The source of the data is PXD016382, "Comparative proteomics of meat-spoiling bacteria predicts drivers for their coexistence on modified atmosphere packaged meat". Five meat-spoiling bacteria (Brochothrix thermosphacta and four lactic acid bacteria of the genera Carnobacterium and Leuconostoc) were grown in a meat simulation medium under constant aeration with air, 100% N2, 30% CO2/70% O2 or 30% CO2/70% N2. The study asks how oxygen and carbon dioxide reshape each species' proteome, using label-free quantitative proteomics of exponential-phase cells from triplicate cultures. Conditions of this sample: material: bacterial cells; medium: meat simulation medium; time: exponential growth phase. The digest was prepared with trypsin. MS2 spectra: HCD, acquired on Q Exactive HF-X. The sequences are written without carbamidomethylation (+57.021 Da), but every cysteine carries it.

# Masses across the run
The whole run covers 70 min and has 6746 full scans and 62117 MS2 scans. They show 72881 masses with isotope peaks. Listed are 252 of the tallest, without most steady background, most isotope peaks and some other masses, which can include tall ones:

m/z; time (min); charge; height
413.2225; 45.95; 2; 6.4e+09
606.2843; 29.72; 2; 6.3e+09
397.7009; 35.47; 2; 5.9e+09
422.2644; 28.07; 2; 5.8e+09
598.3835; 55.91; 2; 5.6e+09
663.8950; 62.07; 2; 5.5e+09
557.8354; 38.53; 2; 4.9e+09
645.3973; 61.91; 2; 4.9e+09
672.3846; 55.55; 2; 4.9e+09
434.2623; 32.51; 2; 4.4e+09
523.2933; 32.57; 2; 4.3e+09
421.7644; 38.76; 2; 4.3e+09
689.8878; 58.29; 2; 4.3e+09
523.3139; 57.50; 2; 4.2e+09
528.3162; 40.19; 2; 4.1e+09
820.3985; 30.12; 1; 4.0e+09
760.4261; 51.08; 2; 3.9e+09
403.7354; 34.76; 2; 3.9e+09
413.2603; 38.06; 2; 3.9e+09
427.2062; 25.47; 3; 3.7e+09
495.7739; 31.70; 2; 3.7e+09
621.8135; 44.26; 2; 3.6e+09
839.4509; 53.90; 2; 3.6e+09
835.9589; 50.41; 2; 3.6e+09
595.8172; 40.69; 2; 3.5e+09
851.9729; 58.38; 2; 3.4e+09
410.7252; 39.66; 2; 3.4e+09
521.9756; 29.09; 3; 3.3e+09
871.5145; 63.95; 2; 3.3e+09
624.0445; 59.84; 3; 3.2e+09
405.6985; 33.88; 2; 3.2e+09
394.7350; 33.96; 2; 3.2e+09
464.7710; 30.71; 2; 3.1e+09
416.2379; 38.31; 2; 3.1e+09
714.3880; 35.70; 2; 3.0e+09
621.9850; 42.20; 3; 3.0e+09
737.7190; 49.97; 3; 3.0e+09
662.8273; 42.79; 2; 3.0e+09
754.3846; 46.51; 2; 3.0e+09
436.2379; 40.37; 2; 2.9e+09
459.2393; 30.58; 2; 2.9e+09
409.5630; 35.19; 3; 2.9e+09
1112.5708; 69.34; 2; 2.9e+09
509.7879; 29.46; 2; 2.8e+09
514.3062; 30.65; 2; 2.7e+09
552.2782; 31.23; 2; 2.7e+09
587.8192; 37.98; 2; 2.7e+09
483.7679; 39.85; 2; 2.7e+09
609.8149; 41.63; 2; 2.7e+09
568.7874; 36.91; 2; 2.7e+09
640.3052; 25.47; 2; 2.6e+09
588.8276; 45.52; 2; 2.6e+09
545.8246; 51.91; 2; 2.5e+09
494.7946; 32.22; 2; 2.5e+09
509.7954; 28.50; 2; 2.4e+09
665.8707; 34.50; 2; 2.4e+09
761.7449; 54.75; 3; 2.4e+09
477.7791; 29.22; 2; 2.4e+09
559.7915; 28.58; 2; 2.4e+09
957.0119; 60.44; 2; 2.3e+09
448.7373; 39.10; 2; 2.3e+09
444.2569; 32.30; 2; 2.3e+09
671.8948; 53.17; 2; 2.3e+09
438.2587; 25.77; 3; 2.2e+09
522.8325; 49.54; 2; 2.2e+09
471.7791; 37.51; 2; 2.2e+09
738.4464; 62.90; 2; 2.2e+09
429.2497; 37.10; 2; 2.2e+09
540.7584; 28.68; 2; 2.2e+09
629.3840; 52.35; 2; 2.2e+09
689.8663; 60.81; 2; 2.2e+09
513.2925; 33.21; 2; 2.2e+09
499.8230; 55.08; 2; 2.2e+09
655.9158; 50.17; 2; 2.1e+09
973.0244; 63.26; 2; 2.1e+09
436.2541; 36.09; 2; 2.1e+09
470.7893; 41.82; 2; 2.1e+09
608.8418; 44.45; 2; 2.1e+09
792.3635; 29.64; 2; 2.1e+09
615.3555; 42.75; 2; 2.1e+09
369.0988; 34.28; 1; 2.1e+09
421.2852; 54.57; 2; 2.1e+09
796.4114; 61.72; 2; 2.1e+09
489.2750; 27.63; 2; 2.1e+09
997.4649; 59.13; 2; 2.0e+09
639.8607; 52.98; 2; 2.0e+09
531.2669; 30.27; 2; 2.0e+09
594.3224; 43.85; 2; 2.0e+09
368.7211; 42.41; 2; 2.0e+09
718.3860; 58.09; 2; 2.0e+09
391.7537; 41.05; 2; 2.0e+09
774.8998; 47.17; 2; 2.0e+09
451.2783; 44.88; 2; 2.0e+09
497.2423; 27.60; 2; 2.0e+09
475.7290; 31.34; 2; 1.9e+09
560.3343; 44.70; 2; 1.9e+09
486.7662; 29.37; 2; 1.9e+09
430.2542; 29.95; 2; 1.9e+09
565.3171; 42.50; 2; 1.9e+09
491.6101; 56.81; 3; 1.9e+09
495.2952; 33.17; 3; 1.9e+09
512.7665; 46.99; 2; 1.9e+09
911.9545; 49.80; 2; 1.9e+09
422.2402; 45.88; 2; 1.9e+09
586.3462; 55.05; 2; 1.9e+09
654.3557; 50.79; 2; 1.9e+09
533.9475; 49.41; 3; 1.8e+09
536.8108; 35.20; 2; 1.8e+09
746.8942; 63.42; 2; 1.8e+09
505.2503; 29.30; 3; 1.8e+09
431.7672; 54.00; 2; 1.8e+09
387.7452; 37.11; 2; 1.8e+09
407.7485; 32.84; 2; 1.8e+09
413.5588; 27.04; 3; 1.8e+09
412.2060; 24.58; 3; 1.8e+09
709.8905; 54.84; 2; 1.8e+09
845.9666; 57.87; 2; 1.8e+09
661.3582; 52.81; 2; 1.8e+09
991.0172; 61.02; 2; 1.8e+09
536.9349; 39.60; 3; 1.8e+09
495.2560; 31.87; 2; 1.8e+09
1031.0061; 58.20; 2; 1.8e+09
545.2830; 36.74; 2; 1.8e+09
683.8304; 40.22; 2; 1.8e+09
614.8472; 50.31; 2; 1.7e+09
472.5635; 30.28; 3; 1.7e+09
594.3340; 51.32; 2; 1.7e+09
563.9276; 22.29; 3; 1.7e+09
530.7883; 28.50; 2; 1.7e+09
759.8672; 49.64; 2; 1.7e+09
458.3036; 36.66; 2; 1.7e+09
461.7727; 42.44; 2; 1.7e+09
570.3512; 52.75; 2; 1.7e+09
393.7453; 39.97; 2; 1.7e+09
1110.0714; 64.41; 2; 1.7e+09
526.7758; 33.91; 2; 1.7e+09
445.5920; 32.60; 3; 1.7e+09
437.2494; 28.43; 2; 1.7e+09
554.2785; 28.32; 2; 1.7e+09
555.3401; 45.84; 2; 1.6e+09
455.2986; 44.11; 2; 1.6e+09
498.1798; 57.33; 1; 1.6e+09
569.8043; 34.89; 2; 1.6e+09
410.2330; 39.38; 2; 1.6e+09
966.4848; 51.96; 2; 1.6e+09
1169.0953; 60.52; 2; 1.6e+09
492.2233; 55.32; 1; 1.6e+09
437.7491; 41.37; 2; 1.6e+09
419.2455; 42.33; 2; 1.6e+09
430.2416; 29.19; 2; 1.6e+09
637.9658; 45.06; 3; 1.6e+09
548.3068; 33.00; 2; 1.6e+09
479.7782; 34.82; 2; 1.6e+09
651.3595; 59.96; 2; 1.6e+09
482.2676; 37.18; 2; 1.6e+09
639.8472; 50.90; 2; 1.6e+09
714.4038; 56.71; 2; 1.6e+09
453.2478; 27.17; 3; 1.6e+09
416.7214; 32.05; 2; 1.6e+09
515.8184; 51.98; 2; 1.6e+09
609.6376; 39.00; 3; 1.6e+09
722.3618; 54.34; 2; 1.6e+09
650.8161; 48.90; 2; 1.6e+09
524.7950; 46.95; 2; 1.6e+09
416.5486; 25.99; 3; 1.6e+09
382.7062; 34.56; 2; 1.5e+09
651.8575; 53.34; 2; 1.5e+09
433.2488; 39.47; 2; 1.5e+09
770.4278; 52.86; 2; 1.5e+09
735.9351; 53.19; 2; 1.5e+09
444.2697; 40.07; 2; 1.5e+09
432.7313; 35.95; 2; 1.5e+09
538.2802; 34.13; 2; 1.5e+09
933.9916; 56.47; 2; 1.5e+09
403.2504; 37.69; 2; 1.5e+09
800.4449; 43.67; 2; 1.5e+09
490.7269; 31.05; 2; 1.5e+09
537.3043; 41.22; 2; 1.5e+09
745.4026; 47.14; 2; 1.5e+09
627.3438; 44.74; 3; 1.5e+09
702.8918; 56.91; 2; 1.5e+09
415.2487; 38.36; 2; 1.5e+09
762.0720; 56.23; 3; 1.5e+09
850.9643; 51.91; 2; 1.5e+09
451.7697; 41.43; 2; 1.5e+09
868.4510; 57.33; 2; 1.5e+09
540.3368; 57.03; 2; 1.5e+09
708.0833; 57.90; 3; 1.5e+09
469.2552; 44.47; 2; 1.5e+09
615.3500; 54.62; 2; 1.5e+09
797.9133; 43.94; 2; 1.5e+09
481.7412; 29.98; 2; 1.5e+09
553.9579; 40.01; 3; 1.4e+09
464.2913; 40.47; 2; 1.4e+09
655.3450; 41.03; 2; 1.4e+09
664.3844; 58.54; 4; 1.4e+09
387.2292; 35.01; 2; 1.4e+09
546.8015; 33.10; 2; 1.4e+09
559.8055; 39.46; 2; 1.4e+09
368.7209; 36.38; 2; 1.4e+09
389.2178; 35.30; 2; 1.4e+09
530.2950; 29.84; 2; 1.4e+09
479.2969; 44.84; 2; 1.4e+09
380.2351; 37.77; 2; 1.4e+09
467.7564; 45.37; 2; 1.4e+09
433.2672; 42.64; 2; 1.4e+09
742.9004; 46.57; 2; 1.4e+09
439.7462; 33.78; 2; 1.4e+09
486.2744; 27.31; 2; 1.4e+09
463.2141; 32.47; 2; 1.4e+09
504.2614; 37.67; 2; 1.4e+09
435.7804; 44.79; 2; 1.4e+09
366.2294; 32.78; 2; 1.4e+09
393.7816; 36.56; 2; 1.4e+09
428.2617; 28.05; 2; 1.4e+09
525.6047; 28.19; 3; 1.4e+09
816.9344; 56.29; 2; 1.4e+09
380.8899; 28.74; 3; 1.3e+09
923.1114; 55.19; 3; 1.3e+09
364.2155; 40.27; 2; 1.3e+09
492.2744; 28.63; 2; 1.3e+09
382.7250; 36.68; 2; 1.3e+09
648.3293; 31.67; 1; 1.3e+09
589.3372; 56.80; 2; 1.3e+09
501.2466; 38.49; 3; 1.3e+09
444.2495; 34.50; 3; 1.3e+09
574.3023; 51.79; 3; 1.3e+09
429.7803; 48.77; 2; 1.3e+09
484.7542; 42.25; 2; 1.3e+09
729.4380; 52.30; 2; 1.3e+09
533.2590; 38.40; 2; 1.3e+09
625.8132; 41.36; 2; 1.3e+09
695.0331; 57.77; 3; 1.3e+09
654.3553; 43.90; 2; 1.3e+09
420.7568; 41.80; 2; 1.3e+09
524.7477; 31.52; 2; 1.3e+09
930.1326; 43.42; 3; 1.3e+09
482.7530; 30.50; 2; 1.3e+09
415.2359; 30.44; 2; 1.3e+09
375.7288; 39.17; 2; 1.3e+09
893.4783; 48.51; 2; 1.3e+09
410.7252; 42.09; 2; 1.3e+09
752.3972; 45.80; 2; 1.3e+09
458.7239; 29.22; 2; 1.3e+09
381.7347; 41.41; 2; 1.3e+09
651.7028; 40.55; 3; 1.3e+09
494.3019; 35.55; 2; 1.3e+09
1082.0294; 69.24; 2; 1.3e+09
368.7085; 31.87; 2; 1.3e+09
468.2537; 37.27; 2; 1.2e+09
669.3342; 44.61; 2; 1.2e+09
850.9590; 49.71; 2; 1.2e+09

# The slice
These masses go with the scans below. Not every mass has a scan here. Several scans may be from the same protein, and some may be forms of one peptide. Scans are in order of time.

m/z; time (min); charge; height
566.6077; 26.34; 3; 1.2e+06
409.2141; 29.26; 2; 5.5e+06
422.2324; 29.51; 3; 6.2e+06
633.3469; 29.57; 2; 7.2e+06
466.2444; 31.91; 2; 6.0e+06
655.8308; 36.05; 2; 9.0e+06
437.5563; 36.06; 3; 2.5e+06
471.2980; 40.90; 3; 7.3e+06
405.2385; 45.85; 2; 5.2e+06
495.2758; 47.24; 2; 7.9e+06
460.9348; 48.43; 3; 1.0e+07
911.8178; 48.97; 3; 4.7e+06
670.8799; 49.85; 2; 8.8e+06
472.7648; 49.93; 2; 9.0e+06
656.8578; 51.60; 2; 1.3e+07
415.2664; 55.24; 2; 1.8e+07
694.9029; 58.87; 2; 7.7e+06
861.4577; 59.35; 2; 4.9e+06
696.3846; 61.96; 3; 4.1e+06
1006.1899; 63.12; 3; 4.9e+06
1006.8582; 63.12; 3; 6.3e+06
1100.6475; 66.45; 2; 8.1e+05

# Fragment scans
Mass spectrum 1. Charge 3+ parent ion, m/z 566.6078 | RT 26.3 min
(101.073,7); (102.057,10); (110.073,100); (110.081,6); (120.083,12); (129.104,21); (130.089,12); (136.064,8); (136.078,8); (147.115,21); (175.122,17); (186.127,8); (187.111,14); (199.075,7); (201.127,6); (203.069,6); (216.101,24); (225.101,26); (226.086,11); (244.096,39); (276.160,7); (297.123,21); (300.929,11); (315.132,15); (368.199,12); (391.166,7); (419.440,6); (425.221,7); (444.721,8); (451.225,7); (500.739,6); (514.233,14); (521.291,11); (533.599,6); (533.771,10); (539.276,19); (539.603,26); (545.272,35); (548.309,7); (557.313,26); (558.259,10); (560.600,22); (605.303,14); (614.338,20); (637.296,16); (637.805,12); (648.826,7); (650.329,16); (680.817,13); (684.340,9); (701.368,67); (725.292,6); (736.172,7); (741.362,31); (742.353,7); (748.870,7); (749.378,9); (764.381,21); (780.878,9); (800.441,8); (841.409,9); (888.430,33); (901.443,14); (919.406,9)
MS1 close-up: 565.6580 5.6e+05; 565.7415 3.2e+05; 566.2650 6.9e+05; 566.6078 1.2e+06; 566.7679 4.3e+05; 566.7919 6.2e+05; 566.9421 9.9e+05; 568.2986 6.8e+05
Peak annotations:
175.122	y1
521.291	y4
764.381	y6
901.443	y7
451.225	y7²⁺
637.296	y10²⁺
680.817	y11²⁺
780.878	y13²⁺
225.101	b2
425.221	b4
605.303	y10-CH4SO²⁺
545.272	precursor-CH4SO³⁺
560.600	precursor-H2O³⁺
101.073	immonium Q
102.057	immonium E
110.073	immonium H
120.083	immonium F
Candidate sequences: {"HSISPQM[Oxidation]HNEAFQR": "confident"}
Source protein: Shikimate dehydrogenase (NADP(+)) (aroE, A0AAW8R6M0)
Probable second peptide in the scan: NEFGGHDVEK (2+), giving y1 147.115, b2 244.096, y2 276.160, b3 391.166, y6 684.340, y7 741.362, y8 888.430

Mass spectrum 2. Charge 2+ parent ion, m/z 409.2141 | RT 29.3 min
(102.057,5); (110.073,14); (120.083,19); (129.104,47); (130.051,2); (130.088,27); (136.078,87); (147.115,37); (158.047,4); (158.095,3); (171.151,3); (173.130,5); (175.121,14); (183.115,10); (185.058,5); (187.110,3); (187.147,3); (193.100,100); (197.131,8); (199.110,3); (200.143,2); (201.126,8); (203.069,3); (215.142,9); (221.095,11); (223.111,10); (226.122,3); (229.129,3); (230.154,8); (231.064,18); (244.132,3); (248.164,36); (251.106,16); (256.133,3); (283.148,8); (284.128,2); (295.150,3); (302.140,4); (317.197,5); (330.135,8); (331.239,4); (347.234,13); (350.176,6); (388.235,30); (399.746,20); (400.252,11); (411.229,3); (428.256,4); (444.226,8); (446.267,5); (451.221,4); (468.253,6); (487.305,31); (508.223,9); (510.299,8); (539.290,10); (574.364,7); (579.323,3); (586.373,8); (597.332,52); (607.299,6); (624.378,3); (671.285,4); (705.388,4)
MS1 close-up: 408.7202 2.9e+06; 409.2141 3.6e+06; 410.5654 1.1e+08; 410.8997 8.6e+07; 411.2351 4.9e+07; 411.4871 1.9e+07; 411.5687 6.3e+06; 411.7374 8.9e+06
Peak annotations:
147.115	y1
248.164	y2
347.234	y3
510.299	y4
597.332	y5
221.095	b2
129.104	y1-H2O
130.088	y1-NH3
230.154	y2-H2O
579.323	y5-H2O
193.100	a2
173.130	int. VT-CO
183.115	int. VT-H2O
201.126	int. VT
223.111	int. YS-CO
251.106	int. YS
350.176	int. SYV
136.078	immonium Y
Candidate sequences: {"GYSYVTK": "confident"}
Source protein: Exodeoxyribonuclease 7 large subunit (xseA, A0A2R8A1P5)

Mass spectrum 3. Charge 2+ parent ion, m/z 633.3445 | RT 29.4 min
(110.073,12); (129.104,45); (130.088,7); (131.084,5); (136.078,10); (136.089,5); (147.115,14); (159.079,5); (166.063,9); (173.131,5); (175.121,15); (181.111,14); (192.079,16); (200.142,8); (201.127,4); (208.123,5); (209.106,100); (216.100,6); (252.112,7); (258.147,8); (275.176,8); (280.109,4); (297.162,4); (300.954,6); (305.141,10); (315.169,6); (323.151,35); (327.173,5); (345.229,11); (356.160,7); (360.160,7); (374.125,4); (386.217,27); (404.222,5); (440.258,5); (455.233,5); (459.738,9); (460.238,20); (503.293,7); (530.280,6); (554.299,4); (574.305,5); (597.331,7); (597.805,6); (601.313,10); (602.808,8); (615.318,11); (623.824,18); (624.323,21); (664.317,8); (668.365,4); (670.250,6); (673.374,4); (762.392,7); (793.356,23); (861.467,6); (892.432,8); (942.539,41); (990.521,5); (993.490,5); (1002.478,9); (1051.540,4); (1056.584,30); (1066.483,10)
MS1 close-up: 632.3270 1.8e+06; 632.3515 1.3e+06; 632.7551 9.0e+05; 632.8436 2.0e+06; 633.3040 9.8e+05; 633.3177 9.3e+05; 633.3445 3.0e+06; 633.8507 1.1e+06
Peak annotations:
147.115	y1
275.176	y2
404.222	y3
503.293	y4
942.539	y8
1056.584	y9
597.331	y10²⁺
209.106	b2
323.151	b3
861.467	b8
990.521	b9
129.104	y1-H2O
130.088	y1-NH3
258.147	y2-NH3
305.141	b3-H2O
181.111	a2
252.112	int. HN
327.173	int. PTQ
440.258	int. PTQL
110.073	immonium H
Candidate sequences: {"AHNPTQLVEQK as its M+1 isotope": "confident"}
Source protein: Exodeoxyribonuclease 7 large subunit (xseA, A0A2R8A1P5)

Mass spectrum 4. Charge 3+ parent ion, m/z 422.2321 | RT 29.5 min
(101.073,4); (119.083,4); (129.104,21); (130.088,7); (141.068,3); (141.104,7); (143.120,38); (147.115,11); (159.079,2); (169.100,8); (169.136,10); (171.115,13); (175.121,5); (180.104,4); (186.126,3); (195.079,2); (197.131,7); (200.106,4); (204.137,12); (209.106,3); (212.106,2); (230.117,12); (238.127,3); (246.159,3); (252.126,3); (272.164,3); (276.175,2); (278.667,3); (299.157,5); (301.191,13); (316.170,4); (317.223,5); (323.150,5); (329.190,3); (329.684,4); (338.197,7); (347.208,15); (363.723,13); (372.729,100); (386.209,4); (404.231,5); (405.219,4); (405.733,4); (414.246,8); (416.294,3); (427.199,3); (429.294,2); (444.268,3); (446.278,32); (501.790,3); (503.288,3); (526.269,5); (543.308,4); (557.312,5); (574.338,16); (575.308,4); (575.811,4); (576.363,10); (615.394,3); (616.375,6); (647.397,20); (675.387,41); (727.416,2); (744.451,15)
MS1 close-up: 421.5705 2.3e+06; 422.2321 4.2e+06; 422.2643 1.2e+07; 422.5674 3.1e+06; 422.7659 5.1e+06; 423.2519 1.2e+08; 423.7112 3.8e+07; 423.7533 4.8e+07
Peak annotations:
147.115	y1
503.288	y4
616.375	y5
209.106	b2
323.150	b3
129.104	y1-H2O
130.088	y1-NH3
386.209	y3-H2O
727.416	y6-NH3
252.126	b5-H2O²⁺
101.073	immonium Q
Candidate sequences: {"AHNPTQLVEQK": "fairly confident"}
Source protein: Exodeoxyribonuclease 7 large subunit (xseA, A0A2R8A1P5)

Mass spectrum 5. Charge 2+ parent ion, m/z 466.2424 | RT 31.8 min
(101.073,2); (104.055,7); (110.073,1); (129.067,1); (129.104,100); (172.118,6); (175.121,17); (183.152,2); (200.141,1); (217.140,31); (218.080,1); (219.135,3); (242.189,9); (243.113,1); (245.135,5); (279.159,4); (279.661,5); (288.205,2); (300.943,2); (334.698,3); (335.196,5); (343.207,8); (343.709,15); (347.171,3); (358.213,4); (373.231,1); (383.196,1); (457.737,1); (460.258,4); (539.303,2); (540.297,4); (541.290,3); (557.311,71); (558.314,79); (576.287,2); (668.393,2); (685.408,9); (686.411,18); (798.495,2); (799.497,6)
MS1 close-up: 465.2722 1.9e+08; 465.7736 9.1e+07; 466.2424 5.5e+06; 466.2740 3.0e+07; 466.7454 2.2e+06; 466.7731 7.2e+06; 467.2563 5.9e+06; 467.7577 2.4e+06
Peak annotations:
358.213	y3
576.287	y5
129.067	b2
243.113	b3
101.073	a2
104.055	immonium M
Candidate sequences: {"GANLSMPNK": "fairly confident"}
Source protein: Shikimate dehydrogenase (NADP(+)) (aroE, A0AAW8R6M0)

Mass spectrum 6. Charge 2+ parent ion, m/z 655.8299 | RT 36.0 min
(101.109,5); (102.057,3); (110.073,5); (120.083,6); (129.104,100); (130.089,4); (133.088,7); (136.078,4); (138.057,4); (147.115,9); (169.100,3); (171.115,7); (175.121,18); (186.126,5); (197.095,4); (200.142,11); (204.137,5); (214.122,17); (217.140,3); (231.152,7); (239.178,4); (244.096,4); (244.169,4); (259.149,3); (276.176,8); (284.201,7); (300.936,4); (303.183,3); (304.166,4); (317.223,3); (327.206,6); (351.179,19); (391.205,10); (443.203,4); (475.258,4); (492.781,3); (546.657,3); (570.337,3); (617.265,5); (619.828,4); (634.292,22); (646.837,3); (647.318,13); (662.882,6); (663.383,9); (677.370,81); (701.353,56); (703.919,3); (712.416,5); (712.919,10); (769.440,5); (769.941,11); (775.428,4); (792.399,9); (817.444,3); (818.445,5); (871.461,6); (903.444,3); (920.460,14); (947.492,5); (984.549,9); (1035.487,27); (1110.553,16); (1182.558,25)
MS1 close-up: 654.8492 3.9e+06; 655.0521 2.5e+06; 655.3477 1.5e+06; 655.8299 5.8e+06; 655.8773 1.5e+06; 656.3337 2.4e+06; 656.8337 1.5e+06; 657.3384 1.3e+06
Peak annotations:
175.121	y1
304.166	y2
677.370	y5
792.399	y6
920.460	y7
1035.487	y8
1182.558	y9
276.176	b2
391.205	b3
634.292	b5
259.149	b2-NH3
617.265	b5-NH3
101.109	a1
647.318	precursor-NH3²⁺
102.057	immonium E
120.083	immonium F
136.078	immonium Y
Candidate sequences: {"KFDQDPYLER": "confident"}
Source protein: Exodeoxyribonuclease 7 large subunit (xseA, A0A2R8A1P5)

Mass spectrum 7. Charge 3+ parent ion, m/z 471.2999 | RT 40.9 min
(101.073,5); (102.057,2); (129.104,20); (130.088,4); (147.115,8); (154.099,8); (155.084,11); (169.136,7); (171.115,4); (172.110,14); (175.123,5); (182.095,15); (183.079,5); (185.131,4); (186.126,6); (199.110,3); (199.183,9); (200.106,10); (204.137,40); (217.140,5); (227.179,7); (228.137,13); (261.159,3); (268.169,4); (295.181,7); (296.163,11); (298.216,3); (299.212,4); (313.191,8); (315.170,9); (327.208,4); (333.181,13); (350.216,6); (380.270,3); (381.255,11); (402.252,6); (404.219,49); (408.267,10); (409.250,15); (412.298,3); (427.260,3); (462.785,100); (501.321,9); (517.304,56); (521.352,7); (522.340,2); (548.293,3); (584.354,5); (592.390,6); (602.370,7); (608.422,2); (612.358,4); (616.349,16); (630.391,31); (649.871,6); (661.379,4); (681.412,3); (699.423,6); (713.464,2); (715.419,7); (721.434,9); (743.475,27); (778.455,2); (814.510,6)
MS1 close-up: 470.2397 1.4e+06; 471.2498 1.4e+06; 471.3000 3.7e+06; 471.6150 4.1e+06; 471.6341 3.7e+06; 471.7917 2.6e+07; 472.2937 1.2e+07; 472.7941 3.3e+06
Peak annotations:
175.123	y1
501.321	y5
602.370	y6
699.423	y7
350.216	y7²⁺
412.298	b4
713.464	b7
584.354	y6-H2O
681.412	y7-H2O
608.422	b6-H2O
Candidate sequences: {"KIAVITSPTGAVVR": "fairly confident"}
Source protein: Exodeoxyribonuclease 7 large subunit (xseA, A0A2R8A1P5)

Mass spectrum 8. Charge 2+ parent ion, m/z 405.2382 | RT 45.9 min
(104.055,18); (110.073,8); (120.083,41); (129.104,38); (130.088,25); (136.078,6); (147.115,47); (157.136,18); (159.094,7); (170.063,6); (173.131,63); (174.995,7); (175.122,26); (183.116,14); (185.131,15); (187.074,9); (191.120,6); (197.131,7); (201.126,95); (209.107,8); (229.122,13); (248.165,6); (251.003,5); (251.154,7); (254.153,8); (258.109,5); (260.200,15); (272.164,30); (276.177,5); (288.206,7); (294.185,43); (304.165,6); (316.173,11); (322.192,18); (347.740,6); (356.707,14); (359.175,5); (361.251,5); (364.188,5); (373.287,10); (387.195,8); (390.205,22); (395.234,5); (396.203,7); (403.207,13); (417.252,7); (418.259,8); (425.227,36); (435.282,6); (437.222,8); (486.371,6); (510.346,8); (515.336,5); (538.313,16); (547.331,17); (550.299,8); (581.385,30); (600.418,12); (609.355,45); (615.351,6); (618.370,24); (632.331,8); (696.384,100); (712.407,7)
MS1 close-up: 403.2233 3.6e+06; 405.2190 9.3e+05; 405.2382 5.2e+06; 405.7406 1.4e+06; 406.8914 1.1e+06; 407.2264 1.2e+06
Peak annotations:
147.115	y1
294.185	y2
425.227	y3
538.313	y4
609.355	y5
696.384	y6
201.126	b2
272.164	b3
129.104	y1-H2O
130.088	y1-NH3
276.177	y2-H2O
183.116	b2-H2O
254.153	b3-H2O
173.131	a2
157.136	int. AI-CO
185.131	int. AI
316.173	int. AIM
403.207	int. SAIM
104.055	immonium M
120.083	immonium F
Candidate sequences: {"ISAIMFK": "fairly confident", "ISALMFK": "doubtful"}
Source protein: Exodeoxyribonuclease 7 large subunit (xseA, A0A2R8A1P5)

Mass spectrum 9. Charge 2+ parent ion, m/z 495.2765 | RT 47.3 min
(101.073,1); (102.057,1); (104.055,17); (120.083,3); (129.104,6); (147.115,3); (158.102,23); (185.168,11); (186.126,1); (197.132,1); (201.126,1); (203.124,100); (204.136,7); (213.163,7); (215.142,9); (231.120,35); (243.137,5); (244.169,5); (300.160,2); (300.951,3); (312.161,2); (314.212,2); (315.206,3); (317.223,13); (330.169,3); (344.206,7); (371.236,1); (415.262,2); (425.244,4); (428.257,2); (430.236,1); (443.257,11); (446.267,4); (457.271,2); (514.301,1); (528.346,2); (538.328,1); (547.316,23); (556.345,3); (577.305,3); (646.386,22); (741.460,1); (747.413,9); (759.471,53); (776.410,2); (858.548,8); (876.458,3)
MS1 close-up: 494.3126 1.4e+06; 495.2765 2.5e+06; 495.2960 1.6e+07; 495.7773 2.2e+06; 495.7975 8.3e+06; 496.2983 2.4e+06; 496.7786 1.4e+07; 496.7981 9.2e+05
Peak annotations:
147.115	y1
244.169	y2
315.206	y3
430.236	y4
577.305	y5
747.413	y7
876.458	y8
243.137	b2
300.160	b3
129.104	y1-H2O
215.142	a2
102.057	immonium E
120.083	immonium F
Candidate sequences: {"LEGLFDAPK": "fairly confident"}
Source protein: Exodeoxyribonuclease 7 large subunit (xseA, A0A2R8A1P5)

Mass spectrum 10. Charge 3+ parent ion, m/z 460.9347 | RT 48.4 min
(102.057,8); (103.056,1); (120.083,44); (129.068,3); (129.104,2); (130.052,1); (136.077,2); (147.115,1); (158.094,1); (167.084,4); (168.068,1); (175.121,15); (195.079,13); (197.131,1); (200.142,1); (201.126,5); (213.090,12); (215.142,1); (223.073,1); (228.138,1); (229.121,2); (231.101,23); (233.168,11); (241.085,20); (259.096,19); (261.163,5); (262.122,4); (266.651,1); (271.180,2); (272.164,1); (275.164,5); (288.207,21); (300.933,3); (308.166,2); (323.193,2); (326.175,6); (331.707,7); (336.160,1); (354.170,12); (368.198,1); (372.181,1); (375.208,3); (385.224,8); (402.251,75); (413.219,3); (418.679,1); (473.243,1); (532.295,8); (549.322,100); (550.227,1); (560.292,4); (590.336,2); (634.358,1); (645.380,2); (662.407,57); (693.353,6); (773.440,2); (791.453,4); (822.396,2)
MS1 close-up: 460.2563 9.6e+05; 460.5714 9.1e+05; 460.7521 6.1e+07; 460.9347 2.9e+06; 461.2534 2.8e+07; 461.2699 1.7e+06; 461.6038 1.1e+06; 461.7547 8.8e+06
Relative to scan 8, the neutral mass is about 571.32 Da heavier. Recurring here: scan 8's b2, b3 and y1.
Peak annotations:
147.115	y1
590.336	y5
634.358	y11²⁺
201.126	b2
272.164	b3
791.453	b7
129.104	y1-H2O
773.440	b7-H2O
120.083	immonium F
Candidate sequences: {"ISAIMFKPAFQK": "fairly confident"}
Source protein: Exodeoxyribonuclease 7 large subunit (xseA, A0A2R8A1P5)
Probable second peptide in the scan: EELFNLR (2+), giving y1 175.121, b2 259.096, y2 288.207, b3 372.181, y3 402.251, y4 549.322, y5 662.407

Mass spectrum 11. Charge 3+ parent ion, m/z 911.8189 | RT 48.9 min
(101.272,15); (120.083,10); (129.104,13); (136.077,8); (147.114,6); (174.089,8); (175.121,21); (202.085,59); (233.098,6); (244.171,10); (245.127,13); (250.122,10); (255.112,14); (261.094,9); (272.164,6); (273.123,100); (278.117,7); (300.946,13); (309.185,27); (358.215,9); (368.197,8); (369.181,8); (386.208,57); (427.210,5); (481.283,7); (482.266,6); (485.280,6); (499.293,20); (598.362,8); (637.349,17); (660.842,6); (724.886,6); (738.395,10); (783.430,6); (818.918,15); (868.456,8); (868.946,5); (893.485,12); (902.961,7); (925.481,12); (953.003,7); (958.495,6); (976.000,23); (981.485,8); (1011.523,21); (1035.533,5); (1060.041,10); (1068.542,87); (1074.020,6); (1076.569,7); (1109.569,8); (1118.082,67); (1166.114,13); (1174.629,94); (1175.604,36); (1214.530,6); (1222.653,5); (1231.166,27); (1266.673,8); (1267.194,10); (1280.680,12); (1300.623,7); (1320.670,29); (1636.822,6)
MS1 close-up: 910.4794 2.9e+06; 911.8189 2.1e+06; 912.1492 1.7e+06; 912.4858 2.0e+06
Peak annotations:
175.121	y1
427.210	y3
637.349	y5
738.395	y6
981.485	y8
1320.670	y11
660.842	y11²⁺
724.886	y12²⁺
1636.822	y14
818.918	y14²⁺
868.456	y15²⁺
925.481	y16²⁺
976.000	y17²⁺
1011.523	y18²⁺
1068.542	y19²⁺
1118.082	y20²⁺
1174.629	y21²⁺
1231.166	y22²⁺
1266.673	y23²⁺
202.085	b2
273.123	b3
386.208	b4
499.293	b5
598.362	b6
1222.653	b23²⁺
1060.041	y19-NH3²⁺
1109.569	y20-NH3²⁺
1166.114	y21-NH3²⁺
255.112	b3-H2O
368.197	b4-H2O
369.181	b4-NH3
481.283	b5-H2O
482.266	b5-NH3
174.089	a2
245.127	a3
358.215	a4
272.164	int. SAI
Candidate sequences: {"NSAILVNATNVGMKPLENETPIHDR": "confident"}
Source protein: Shikimate dehydrogenase (NADP(+)) (aroE, A0AAW8R6M0)

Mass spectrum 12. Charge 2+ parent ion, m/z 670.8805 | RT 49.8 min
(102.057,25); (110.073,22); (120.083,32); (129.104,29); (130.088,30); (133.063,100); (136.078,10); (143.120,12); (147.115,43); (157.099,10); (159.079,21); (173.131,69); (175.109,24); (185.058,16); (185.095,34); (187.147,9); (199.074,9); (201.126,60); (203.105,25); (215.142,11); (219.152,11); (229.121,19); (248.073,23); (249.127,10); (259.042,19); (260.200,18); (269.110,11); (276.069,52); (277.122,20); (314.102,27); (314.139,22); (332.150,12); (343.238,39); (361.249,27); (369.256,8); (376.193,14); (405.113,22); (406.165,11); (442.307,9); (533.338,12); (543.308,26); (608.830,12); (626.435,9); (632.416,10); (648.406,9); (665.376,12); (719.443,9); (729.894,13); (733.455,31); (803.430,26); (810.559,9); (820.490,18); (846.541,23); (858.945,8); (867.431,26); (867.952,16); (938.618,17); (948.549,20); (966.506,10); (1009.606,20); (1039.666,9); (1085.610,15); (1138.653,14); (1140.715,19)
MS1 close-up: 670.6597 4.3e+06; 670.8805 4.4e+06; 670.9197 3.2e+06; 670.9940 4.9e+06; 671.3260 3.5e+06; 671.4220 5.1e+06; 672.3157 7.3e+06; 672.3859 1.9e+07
Peak annotations:
147.115	y1
361.249	y3
533.338	y5
733.455	y7
846.541	y8
1009.606	y9
1138.653	y10
203.105	b2
332.150	b3
129.104	y1-H2O
130.088	y1-NH3
343.238	y3-H2O
185.095	b2-H2O
314.139	b3-H2O
175.109	a2
102.057	immonium E
136.078	immonium Y
Candidate sequences: {"TTEYLTVTALTK": "confident"}
Source protein: Exodeoxyribonuclease 7 large subunit (xseA, A0A2R8A1P5)
Probable second peptide in the scan: DCEFEIMHQTASTVTLK (3+), giving y2 260.200, b2 276.069, b3 405.113, y6 648.406, y7 719.443, y8 820.490, y9 948.549, y10 1085.610

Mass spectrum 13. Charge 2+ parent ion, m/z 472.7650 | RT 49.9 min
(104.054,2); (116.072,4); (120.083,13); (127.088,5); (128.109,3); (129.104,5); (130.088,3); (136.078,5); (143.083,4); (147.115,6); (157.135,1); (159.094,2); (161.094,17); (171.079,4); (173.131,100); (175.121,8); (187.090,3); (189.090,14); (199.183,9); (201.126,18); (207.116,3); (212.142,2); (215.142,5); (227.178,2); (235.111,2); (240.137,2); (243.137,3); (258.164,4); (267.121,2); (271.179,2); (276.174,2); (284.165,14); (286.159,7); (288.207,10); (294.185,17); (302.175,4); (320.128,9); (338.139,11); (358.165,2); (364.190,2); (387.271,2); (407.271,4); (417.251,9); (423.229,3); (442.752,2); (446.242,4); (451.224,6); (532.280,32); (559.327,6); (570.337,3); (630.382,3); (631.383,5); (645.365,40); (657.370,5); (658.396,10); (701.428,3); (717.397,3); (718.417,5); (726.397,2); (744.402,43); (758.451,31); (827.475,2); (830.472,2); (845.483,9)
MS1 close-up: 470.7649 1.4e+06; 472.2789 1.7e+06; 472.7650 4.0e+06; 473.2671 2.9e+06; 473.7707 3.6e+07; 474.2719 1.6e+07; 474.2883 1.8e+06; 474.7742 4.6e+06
Peak annotations:
147.115	y1
294.185	y2
407.271	y3
570.337	y4
657.370	y5
744.402	y6
201.126	b2
129.104	y1-H2O
130.088	y1-NH3
276.174	y2-H2O
726.397	y6-H2O
364.190	y6-NH3²⁺
173.131	a2
320.128	int. SSY-H2O
338.139	int. SSY
451.224	int. LSSY
120.083	immonium F
136.078	immonium Y
Candidate sequences: {"SLSSYIFK": "confident"}
Source protein: Exodeoxyribonuclease 7 large subunit (xseA, A0A2R8A1P5)

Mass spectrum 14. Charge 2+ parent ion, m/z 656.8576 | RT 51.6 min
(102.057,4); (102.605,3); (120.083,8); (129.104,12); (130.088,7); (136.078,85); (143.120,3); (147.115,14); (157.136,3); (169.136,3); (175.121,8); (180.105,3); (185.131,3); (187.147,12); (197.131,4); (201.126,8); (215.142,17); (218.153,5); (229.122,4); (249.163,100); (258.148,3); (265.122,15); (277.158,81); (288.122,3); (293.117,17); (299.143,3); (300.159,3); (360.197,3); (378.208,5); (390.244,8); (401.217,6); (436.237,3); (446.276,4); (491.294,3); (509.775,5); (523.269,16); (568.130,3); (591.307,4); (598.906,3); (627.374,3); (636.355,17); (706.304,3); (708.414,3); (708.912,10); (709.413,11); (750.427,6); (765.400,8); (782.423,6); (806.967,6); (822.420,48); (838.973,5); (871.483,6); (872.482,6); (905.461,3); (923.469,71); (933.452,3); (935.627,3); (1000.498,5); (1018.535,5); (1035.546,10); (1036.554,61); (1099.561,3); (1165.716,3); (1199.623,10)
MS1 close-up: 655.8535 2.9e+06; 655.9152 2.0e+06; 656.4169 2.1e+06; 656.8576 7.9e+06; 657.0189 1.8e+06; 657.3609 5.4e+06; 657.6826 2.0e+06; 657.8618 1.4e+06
Peak annotations:
175.121	y1
436.237	y3
523.269	y4
636.355	y5
765.400	y6
822.420	y7
923.469	y8
1036.554	y9
1199.623	y10
277.158	b2
390.244	b3
491.294	b4
905.461	y8-H2O
509.775	y9-H2O²⁺
591.307	y10-H2O²⁺
249.163	a2
187.147	int. LT-CO
197.131	int. LT-H2O
201.126	int. IS
215.142	int. LT
288.122	int. TGE
300.159	int. GEI
360.197	int. YLT-H2O
378.208	int. YLT
102.057	immonium E
120.083	immonium F
136.078	immonium Y
Candidate sequences: {"IYLTGEISNFR": "confident"}
Source protein: Exodeoxyribonuclease 7 large subunit (xseA, A0A2R8A1P5)

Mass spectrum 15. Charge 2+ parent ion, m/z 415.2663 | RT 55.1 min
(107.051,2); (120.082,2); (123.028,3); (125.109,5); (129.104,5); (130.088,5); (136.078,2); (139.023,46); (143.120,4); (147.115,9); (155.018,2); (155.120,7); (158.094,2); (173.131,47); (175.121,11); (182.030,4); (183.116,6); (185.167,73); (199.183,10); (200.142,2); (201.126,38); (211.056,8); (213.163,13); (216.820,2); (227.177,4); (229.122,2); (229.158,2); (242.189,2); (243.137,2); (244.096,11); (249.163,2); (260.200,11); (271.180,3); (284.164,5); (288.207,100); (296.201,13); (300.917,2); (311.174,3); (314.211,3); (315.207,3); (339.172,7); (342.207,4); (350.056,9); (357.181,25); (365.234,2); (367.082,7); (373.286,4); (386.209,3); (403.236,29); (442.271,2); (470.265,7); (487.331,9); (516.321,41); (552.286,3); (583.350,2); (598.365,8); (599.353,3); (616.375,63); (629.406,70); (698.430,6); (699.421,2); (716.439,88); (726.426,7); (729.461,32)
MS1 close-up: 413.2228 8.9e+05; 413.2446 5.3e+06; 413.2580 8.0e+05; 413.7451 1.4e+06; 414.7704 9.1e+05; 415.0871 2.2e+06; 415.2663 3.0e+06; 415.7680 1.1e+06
Peak annotations:
175.121	y1
288.207	y2
403.236	y3
516.321	y4
629.406	y5
315.207	y5²⁺
716.439	y6
201.126	b2
314.211	b3
158.094	y1-NH3
271.180	y2-NH3
386.209	y3-NH3
698.430	y6-H2O
183.116	b2-H2O
296.201	b3-H2O
173.131	a2
199.183	int. LL-CO
227.177	int. LL
229.122	int. LD
342.207	int. LLD
Candidate sequences: {"LSLLDLR": "confident"}
Source protein: Exodeoxyribonuclease 7 large subunit (xseA, A0A2R8A1P5)

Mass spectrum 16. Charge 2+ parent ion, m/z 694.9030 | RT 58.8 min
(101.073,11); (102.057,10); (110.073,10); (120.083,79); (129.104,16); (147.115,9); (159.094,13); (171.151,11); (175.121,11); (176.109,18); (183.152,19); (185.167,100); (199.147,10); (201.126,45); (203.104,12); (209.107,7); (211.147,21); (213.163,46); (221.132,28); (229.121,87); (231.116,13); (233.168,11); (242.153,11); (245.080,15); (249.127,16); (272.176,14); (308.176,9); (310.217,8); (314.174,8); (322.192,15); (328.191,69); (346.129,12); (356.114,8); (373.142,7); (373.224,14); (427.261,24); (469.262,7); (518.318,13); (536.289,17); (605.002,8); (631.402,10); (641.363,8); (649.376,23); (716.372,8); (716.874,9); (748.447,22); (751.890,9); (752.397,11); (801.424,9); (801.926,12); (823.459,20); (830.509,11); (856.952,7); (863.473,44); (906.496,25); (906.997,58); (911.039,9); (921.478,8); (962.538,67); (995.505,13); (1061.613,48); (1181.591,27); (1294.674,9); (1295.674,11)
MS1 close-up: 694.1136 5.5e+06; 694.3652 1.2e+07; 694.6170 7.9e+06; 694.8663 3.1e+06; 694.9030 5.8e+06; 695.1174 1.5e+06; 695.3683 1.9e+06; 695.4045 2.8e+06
Peak annotations:
175.121	y1
272.176	y2
373.224	y3
536.289	y4
649.376	y5
748.447	y6
863.473	y7
962.538	y8
1061.613	y9
229.121	b2
328.191	b3
427.261	b4
641.363	b6
201.126	a2
314.174	int. VVD
Candidate sequences: {"DLVVVDVIYTPR": "confident"}
Source protein: Shikimate dehydrogenase (NADP(+)) (aroE, A0AAW8R6M0)
Probable second peptide in the scan: LVFTEDEQPIVAHIWGDKPEFFR (4+), giving b2 213.163, y2 322.192, y3 469.262, y6 823.459, y8 995.505, y9 1181.591, y10 1294.674

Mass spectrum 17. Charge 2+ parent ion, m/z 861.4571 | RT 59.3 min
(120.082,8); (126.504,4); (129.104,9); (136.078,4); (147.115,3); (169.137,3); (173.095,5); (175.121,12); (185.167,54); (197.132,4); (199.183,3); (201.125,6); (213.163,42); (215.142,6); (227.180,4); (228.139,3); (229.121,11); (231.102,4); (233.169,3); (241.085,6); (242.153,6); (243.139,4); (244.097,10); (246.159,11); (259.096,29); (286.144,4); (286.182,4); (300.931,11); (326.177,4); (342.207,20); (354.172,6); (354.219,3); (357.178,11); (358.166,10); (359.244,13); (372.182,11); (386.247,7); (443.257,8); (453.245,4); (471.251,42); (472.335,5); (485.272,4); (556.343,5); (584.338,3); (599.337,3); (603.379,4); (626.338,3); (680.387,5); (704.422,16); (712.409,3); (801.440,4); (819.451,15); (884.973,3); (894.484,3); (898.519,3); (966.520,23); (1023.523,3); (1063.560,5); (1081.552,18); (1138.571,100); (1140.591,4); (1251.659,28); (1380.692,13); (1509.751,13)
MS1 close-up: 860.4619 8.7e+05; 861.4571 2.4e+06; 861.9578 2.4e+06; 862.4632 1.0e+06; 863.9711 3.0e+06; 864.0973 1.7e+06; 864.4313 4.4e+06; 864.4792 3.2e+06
Peak annotations:
175.121	y1
246.159	y2
359.244	y3
472.335	y4
603.379	y5
704.422	y6
819.451	y7
966.520	y8
1081.552	y9
1138.571	y10
1251.659	y11
626.338	y11²⁺
1380.692	y12
1509.751	y13
213.163	b2
342.207	b3
471.251	b4
584.338	b5
801.440	y7-H2O
453.245	b4-H2O
185.167	a2
443.257	a4
556.343	a5
199.183	int. II-CO
201.125	int. VE-CO
215.142	int. EI-CO
227.180	int. II
229.121	int. VE
231.102	int. EE-CO
241.085	int. EE-H2O
243.139	int. EI
259.096	int. EE
286.144	int. IGD
354.172	int. EEI-H2O
358.166	int. VEE
372.182	int. EEI
120.082	immonium F
Candidate sequences: {"LVEEIGDFDTMIIAR": "confident"}
Source protein: Exodeoxyribonuclease 7 large subunit (xseA, A0A2R8A1P5)

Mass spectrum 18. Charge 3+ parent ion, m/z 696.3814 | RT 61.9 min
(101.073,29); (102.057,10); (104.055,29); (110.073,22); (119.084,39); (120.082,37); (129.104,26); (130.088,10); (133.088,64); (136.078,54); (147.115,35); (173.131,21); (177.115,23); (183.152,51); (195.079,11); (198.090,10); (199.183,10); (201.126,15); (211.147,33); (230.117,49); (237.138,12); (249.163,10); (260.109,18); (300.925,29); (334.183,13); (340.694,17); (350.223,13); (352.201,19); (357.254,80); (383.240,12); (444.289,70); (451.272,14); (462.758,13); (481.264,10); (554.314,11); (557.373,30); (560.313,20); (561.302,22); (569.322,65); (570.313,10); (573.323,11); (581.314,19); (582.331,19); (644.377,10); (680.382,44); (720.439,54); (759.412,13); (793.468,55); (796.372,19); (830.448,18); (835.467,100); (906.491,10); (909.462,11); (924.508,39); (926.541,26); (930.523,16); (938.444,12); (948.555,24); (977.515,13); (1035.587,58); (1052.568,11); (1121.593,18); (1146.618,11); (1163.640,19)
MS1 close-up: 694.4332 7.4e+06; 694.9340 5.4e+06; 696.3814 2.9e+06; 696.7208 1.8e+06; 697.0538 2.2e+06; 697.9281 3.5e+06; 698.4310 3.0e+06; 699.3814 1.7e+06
Peak annotations:
147.115	y1
357.254	y3
444.289	y4
557.373	y5
720.439	y6
835.467	y7
948.555	y8
1035.587	y9
1163.640	y10
582.331	y10²⁺
230.117	b2
581.314	b5
680.382	b6
340.694	b6²⁺
793.468	b7
924.508	b8
462.758	b8²⁺
1052.568	b9
129.104	y1-H2O
130.088	y1-NH3
1146.618	y10-NH3
573.323	y10-H2O²⁺
906.491	b8-H2O
1121.593	b10-H2O
561.302	b10-H2O²⁺
173.131	int. SL-CO
183.152	int. PL-CO
201.126	int. SL
211.147	int. PL
237.138	int. HV
260.109	int. MQ
350.223	int. IHV
352.201	int. TIH
451.272	int. TIHV
481.264	int. HVLM
101.073	immonium Q
104.055	immonium M
110.073	immonium H
136.078	immonium Y
Candidate sequences: {"TQTIHVLMQSLDYLSPLK": "fairly confident"}
Source protein: Exodeoxyribonuclease 7 large subunit (xseA, A0A2R8A1P5)

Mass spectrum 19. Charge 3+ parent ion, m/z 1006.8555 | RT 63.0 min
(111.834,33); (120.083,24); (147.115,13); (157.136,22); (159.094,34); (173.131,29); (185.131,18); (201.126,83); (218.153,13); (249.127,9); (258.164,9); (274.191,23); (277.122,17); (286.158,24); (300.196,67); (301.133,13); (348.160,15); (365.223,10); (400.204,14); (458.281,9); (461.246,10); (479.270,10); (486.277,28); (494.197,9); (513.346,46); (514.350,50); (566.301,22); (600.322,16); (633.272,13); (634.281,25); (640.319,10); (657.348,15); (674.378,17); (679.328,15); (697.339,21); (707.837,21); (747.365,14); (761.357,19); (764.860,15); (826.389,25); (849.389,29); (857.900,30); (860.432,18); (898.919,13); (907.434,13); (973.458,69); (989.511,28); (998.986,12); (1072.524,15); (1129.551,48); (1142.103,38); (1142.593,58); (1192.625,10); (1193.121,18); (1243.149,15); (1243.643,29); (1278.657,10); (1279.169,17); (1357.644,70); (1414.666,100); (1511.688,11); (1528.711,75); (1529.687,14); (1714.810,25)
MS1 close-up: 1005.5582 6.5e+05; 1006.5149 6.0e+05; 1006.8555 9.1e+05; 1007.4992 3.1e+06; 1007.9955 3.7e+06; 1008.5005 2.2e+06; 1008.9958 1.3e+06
Peak annotations:
274.191	y2
1142.103	y22²⁺
1192.625	y23²⁺
1243.149	y24²⁺
1278.657	y25²⁺
185.131	b2
461.246	b4
1279.169	b25²⁺
157.136	a2
120.083	immonium F
1193.121	y23²⁺ 13C
1243.643	y24²⁺ 13C
Candidate sequences: {"AIFEATTPSISSVGHETDTTIADLVADVR as its M+2 isotope": "tentative"}
Source protein: Exodeoxyribonuclease 7 large subunit (xseA, A0A2R8A1P5), if the peptide is right

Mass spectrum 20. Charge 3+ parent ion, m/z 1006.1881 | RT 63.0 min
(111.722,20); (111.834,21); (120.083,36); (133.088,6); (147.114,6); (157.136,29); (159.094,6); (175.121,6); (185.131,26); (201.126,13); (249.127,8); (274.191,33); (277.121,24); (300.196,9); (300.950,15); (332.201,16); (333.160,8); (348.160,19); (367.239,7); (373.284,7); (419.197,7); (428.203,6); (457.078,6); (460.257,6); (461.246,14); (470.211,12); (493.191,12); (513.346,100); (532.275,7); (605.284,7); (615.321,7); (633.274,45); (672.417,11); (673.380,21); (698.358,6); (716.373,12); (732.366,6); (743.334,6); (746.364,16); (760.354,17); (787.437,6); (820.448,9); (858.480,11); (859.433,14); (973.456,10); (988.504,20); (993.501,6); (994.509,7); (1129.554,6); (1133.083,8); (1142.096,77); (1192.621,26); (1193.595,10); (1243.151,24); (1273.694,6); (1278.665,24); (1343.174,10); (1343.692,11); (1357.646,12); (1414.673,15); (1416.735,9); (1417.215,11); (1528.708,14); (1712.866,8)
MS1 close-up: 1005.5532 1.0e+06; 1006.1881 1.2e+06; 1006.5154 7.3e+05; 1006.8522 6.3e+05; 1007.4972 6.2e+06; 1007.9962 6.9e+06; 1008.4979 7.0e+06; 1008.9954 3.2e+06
Peak annotations:
175.121	y1
274.191	y2
460.257	y4
672.417	y6
787.437	y7
858.480	y8
1712.866	y16
993.501	y19²⁺
1142.096	y22²⁺
1192.621	y23²⁺
1243.151	y24²⁺
1278.665	y25²⁺
1343.174	y26²⁺
1416.735	y27²⁺
185.131	b2
332.201	b3
461.246	b4
532.275	b5
1133.083	y22-H2O²⁺
615.321	b6-H2O
716.373	b7-H2O
1343.692	b14-H2O
157.136	a2
348.160	int. FEA
120.083	immonium F
Candidate sequences: {"AIFEATTPSISSVGHETDTTIADLVADVR": "confident"}
Source protein: Exodeoxyribonuclease 7 large subunit (xseA, A0A2R8A1P5)

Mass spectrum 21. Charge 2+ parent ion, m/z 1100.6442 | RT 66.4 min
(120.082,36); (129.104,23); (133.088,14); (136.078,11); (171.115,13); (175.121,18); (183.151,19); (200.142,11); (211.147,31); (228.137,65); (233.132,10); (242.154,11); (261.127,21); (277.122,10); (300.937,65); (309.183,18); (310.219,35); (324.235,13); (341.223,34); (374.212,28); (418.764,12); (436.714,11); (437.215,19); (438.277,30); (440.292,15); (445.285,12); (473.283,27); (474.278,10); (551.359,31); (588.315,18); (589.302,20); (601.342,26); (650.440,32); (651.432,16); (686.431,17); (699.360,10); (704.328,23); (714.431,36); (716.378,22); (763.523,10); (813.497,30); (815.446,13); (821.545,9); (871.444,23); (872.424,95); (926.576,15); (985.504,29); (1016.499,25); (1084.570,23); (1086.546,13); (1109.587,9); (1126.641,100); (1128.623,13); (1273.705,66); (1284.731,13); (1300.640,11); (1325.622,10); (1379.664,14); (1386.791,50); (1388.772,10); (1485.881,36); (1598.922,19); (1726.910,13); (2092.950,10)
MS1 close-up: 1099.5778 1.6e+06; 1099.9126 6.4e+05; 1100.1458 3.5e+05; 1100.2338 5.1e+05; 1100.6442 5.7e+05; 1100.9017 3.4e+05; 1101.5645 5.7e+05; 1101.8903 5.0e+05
Peak annotations:
588.315	y6
716.378	y7
815.446	y8
1126.641	y11
1273.705	y12
1386.791	y13
261.127	b2
374.212	b3
473.283	b4
601.342	b5
714.431	b6
813.497	b7
926.576	b8
129.104	y1-H2O
200.142	y2-H2O
233.132	a2
445.285	a4
686.431	a6
310.219	int. PIV
341.223	int. IVQ
438.277	int. PIVQ
440.292	int. VQLV
551.359	int. PIVQL
120.082	immonium F
136.078	immonium Y
Candidate sequences: {"YPIVQLVIFPTLVQGNQAAK as its M+1 isotope": "confident"}
Source protein: Exodeoxyribonuclease 7 large subunit (xseA, A0A2R8A1P5)

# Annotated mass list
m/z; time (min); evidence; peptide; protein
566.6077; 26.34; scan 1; HSISPQM[Oxidation]HNEAFQR; aroE
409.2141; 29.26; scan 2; GYSYVTK; xseA
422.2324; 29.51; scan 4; AHNPTQLVEQK; xseA
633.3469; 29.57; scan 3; AHNPTQLVEQK as its M+1 isotope; xseA
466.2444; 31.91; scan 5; GANLSMPNK; aroE
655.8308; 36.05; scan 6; KFDQDPYLER; xseA
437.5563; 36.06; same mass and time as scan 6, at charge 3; KFDQDPYLER; xseA
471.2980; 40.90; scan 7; KIAVITSPTGAVVR; xseA
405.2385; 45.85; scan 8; ISAIMFK; xseA
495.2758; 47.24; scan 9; LEGLFDAPK; xseA
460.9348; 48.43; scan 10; ISAIMFKPAFQK; xseA
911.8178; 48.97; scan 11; NSAILVNATNVGMKPLENETPIHDR; aroE
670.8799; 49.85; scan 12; TTEYLTVTALTK; xseA
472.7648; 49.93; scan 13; SLSSYIFK; xseA
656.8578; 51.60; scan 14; IYLTGEISNFR; xseA
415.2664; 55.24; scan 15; LSLLDLR; xseA
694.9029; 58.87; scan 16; DLVVVDVIYTPR; aroE
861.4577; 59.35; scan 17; LVEEIGDFDTMIIAR; xseA
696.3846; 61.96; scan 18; TQTIHVLMQSLDYLSPLK; xseA
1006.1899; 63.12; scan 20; AIFEATTPSISSVGHETDTTIADLVADVR; xseA
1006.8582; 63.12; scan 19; AIFEATTPSISSVGHETDTTIADLVADVR as its M+2 isotope (uncertain); xseA, if the peptide is right
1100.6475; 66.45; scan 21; YPIVQLVIFPTLVQGNQAAK as its M+1 isotope; xseA

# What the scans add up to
- Scans 1, 5, 11 and 16: 4 peptides of Shikimate dehydrogenase (NADP(+)) (aroE, A0AAW8R6M0). These scans cover residues 21-34, 65-73, 195-219 and 225-236 of its 284 residues.
- Scans 2, 3, 4, 6, 7, 8, 9, 10, 12, 13, 14, 15, 17, 18, 20 and 21: 15 peptides of Exodeoxyribonuclease 7 large subunit (xseA, A0A2R8A1P5). These scans cover residues 2-13, 18-38, 56-67, 121-129, 138-151, 161-180, 188-202, 221-249, 296-303, 338-344, 347-357, 380-397 and 402-408 of its 445 residues. Scan 19 may belong here too.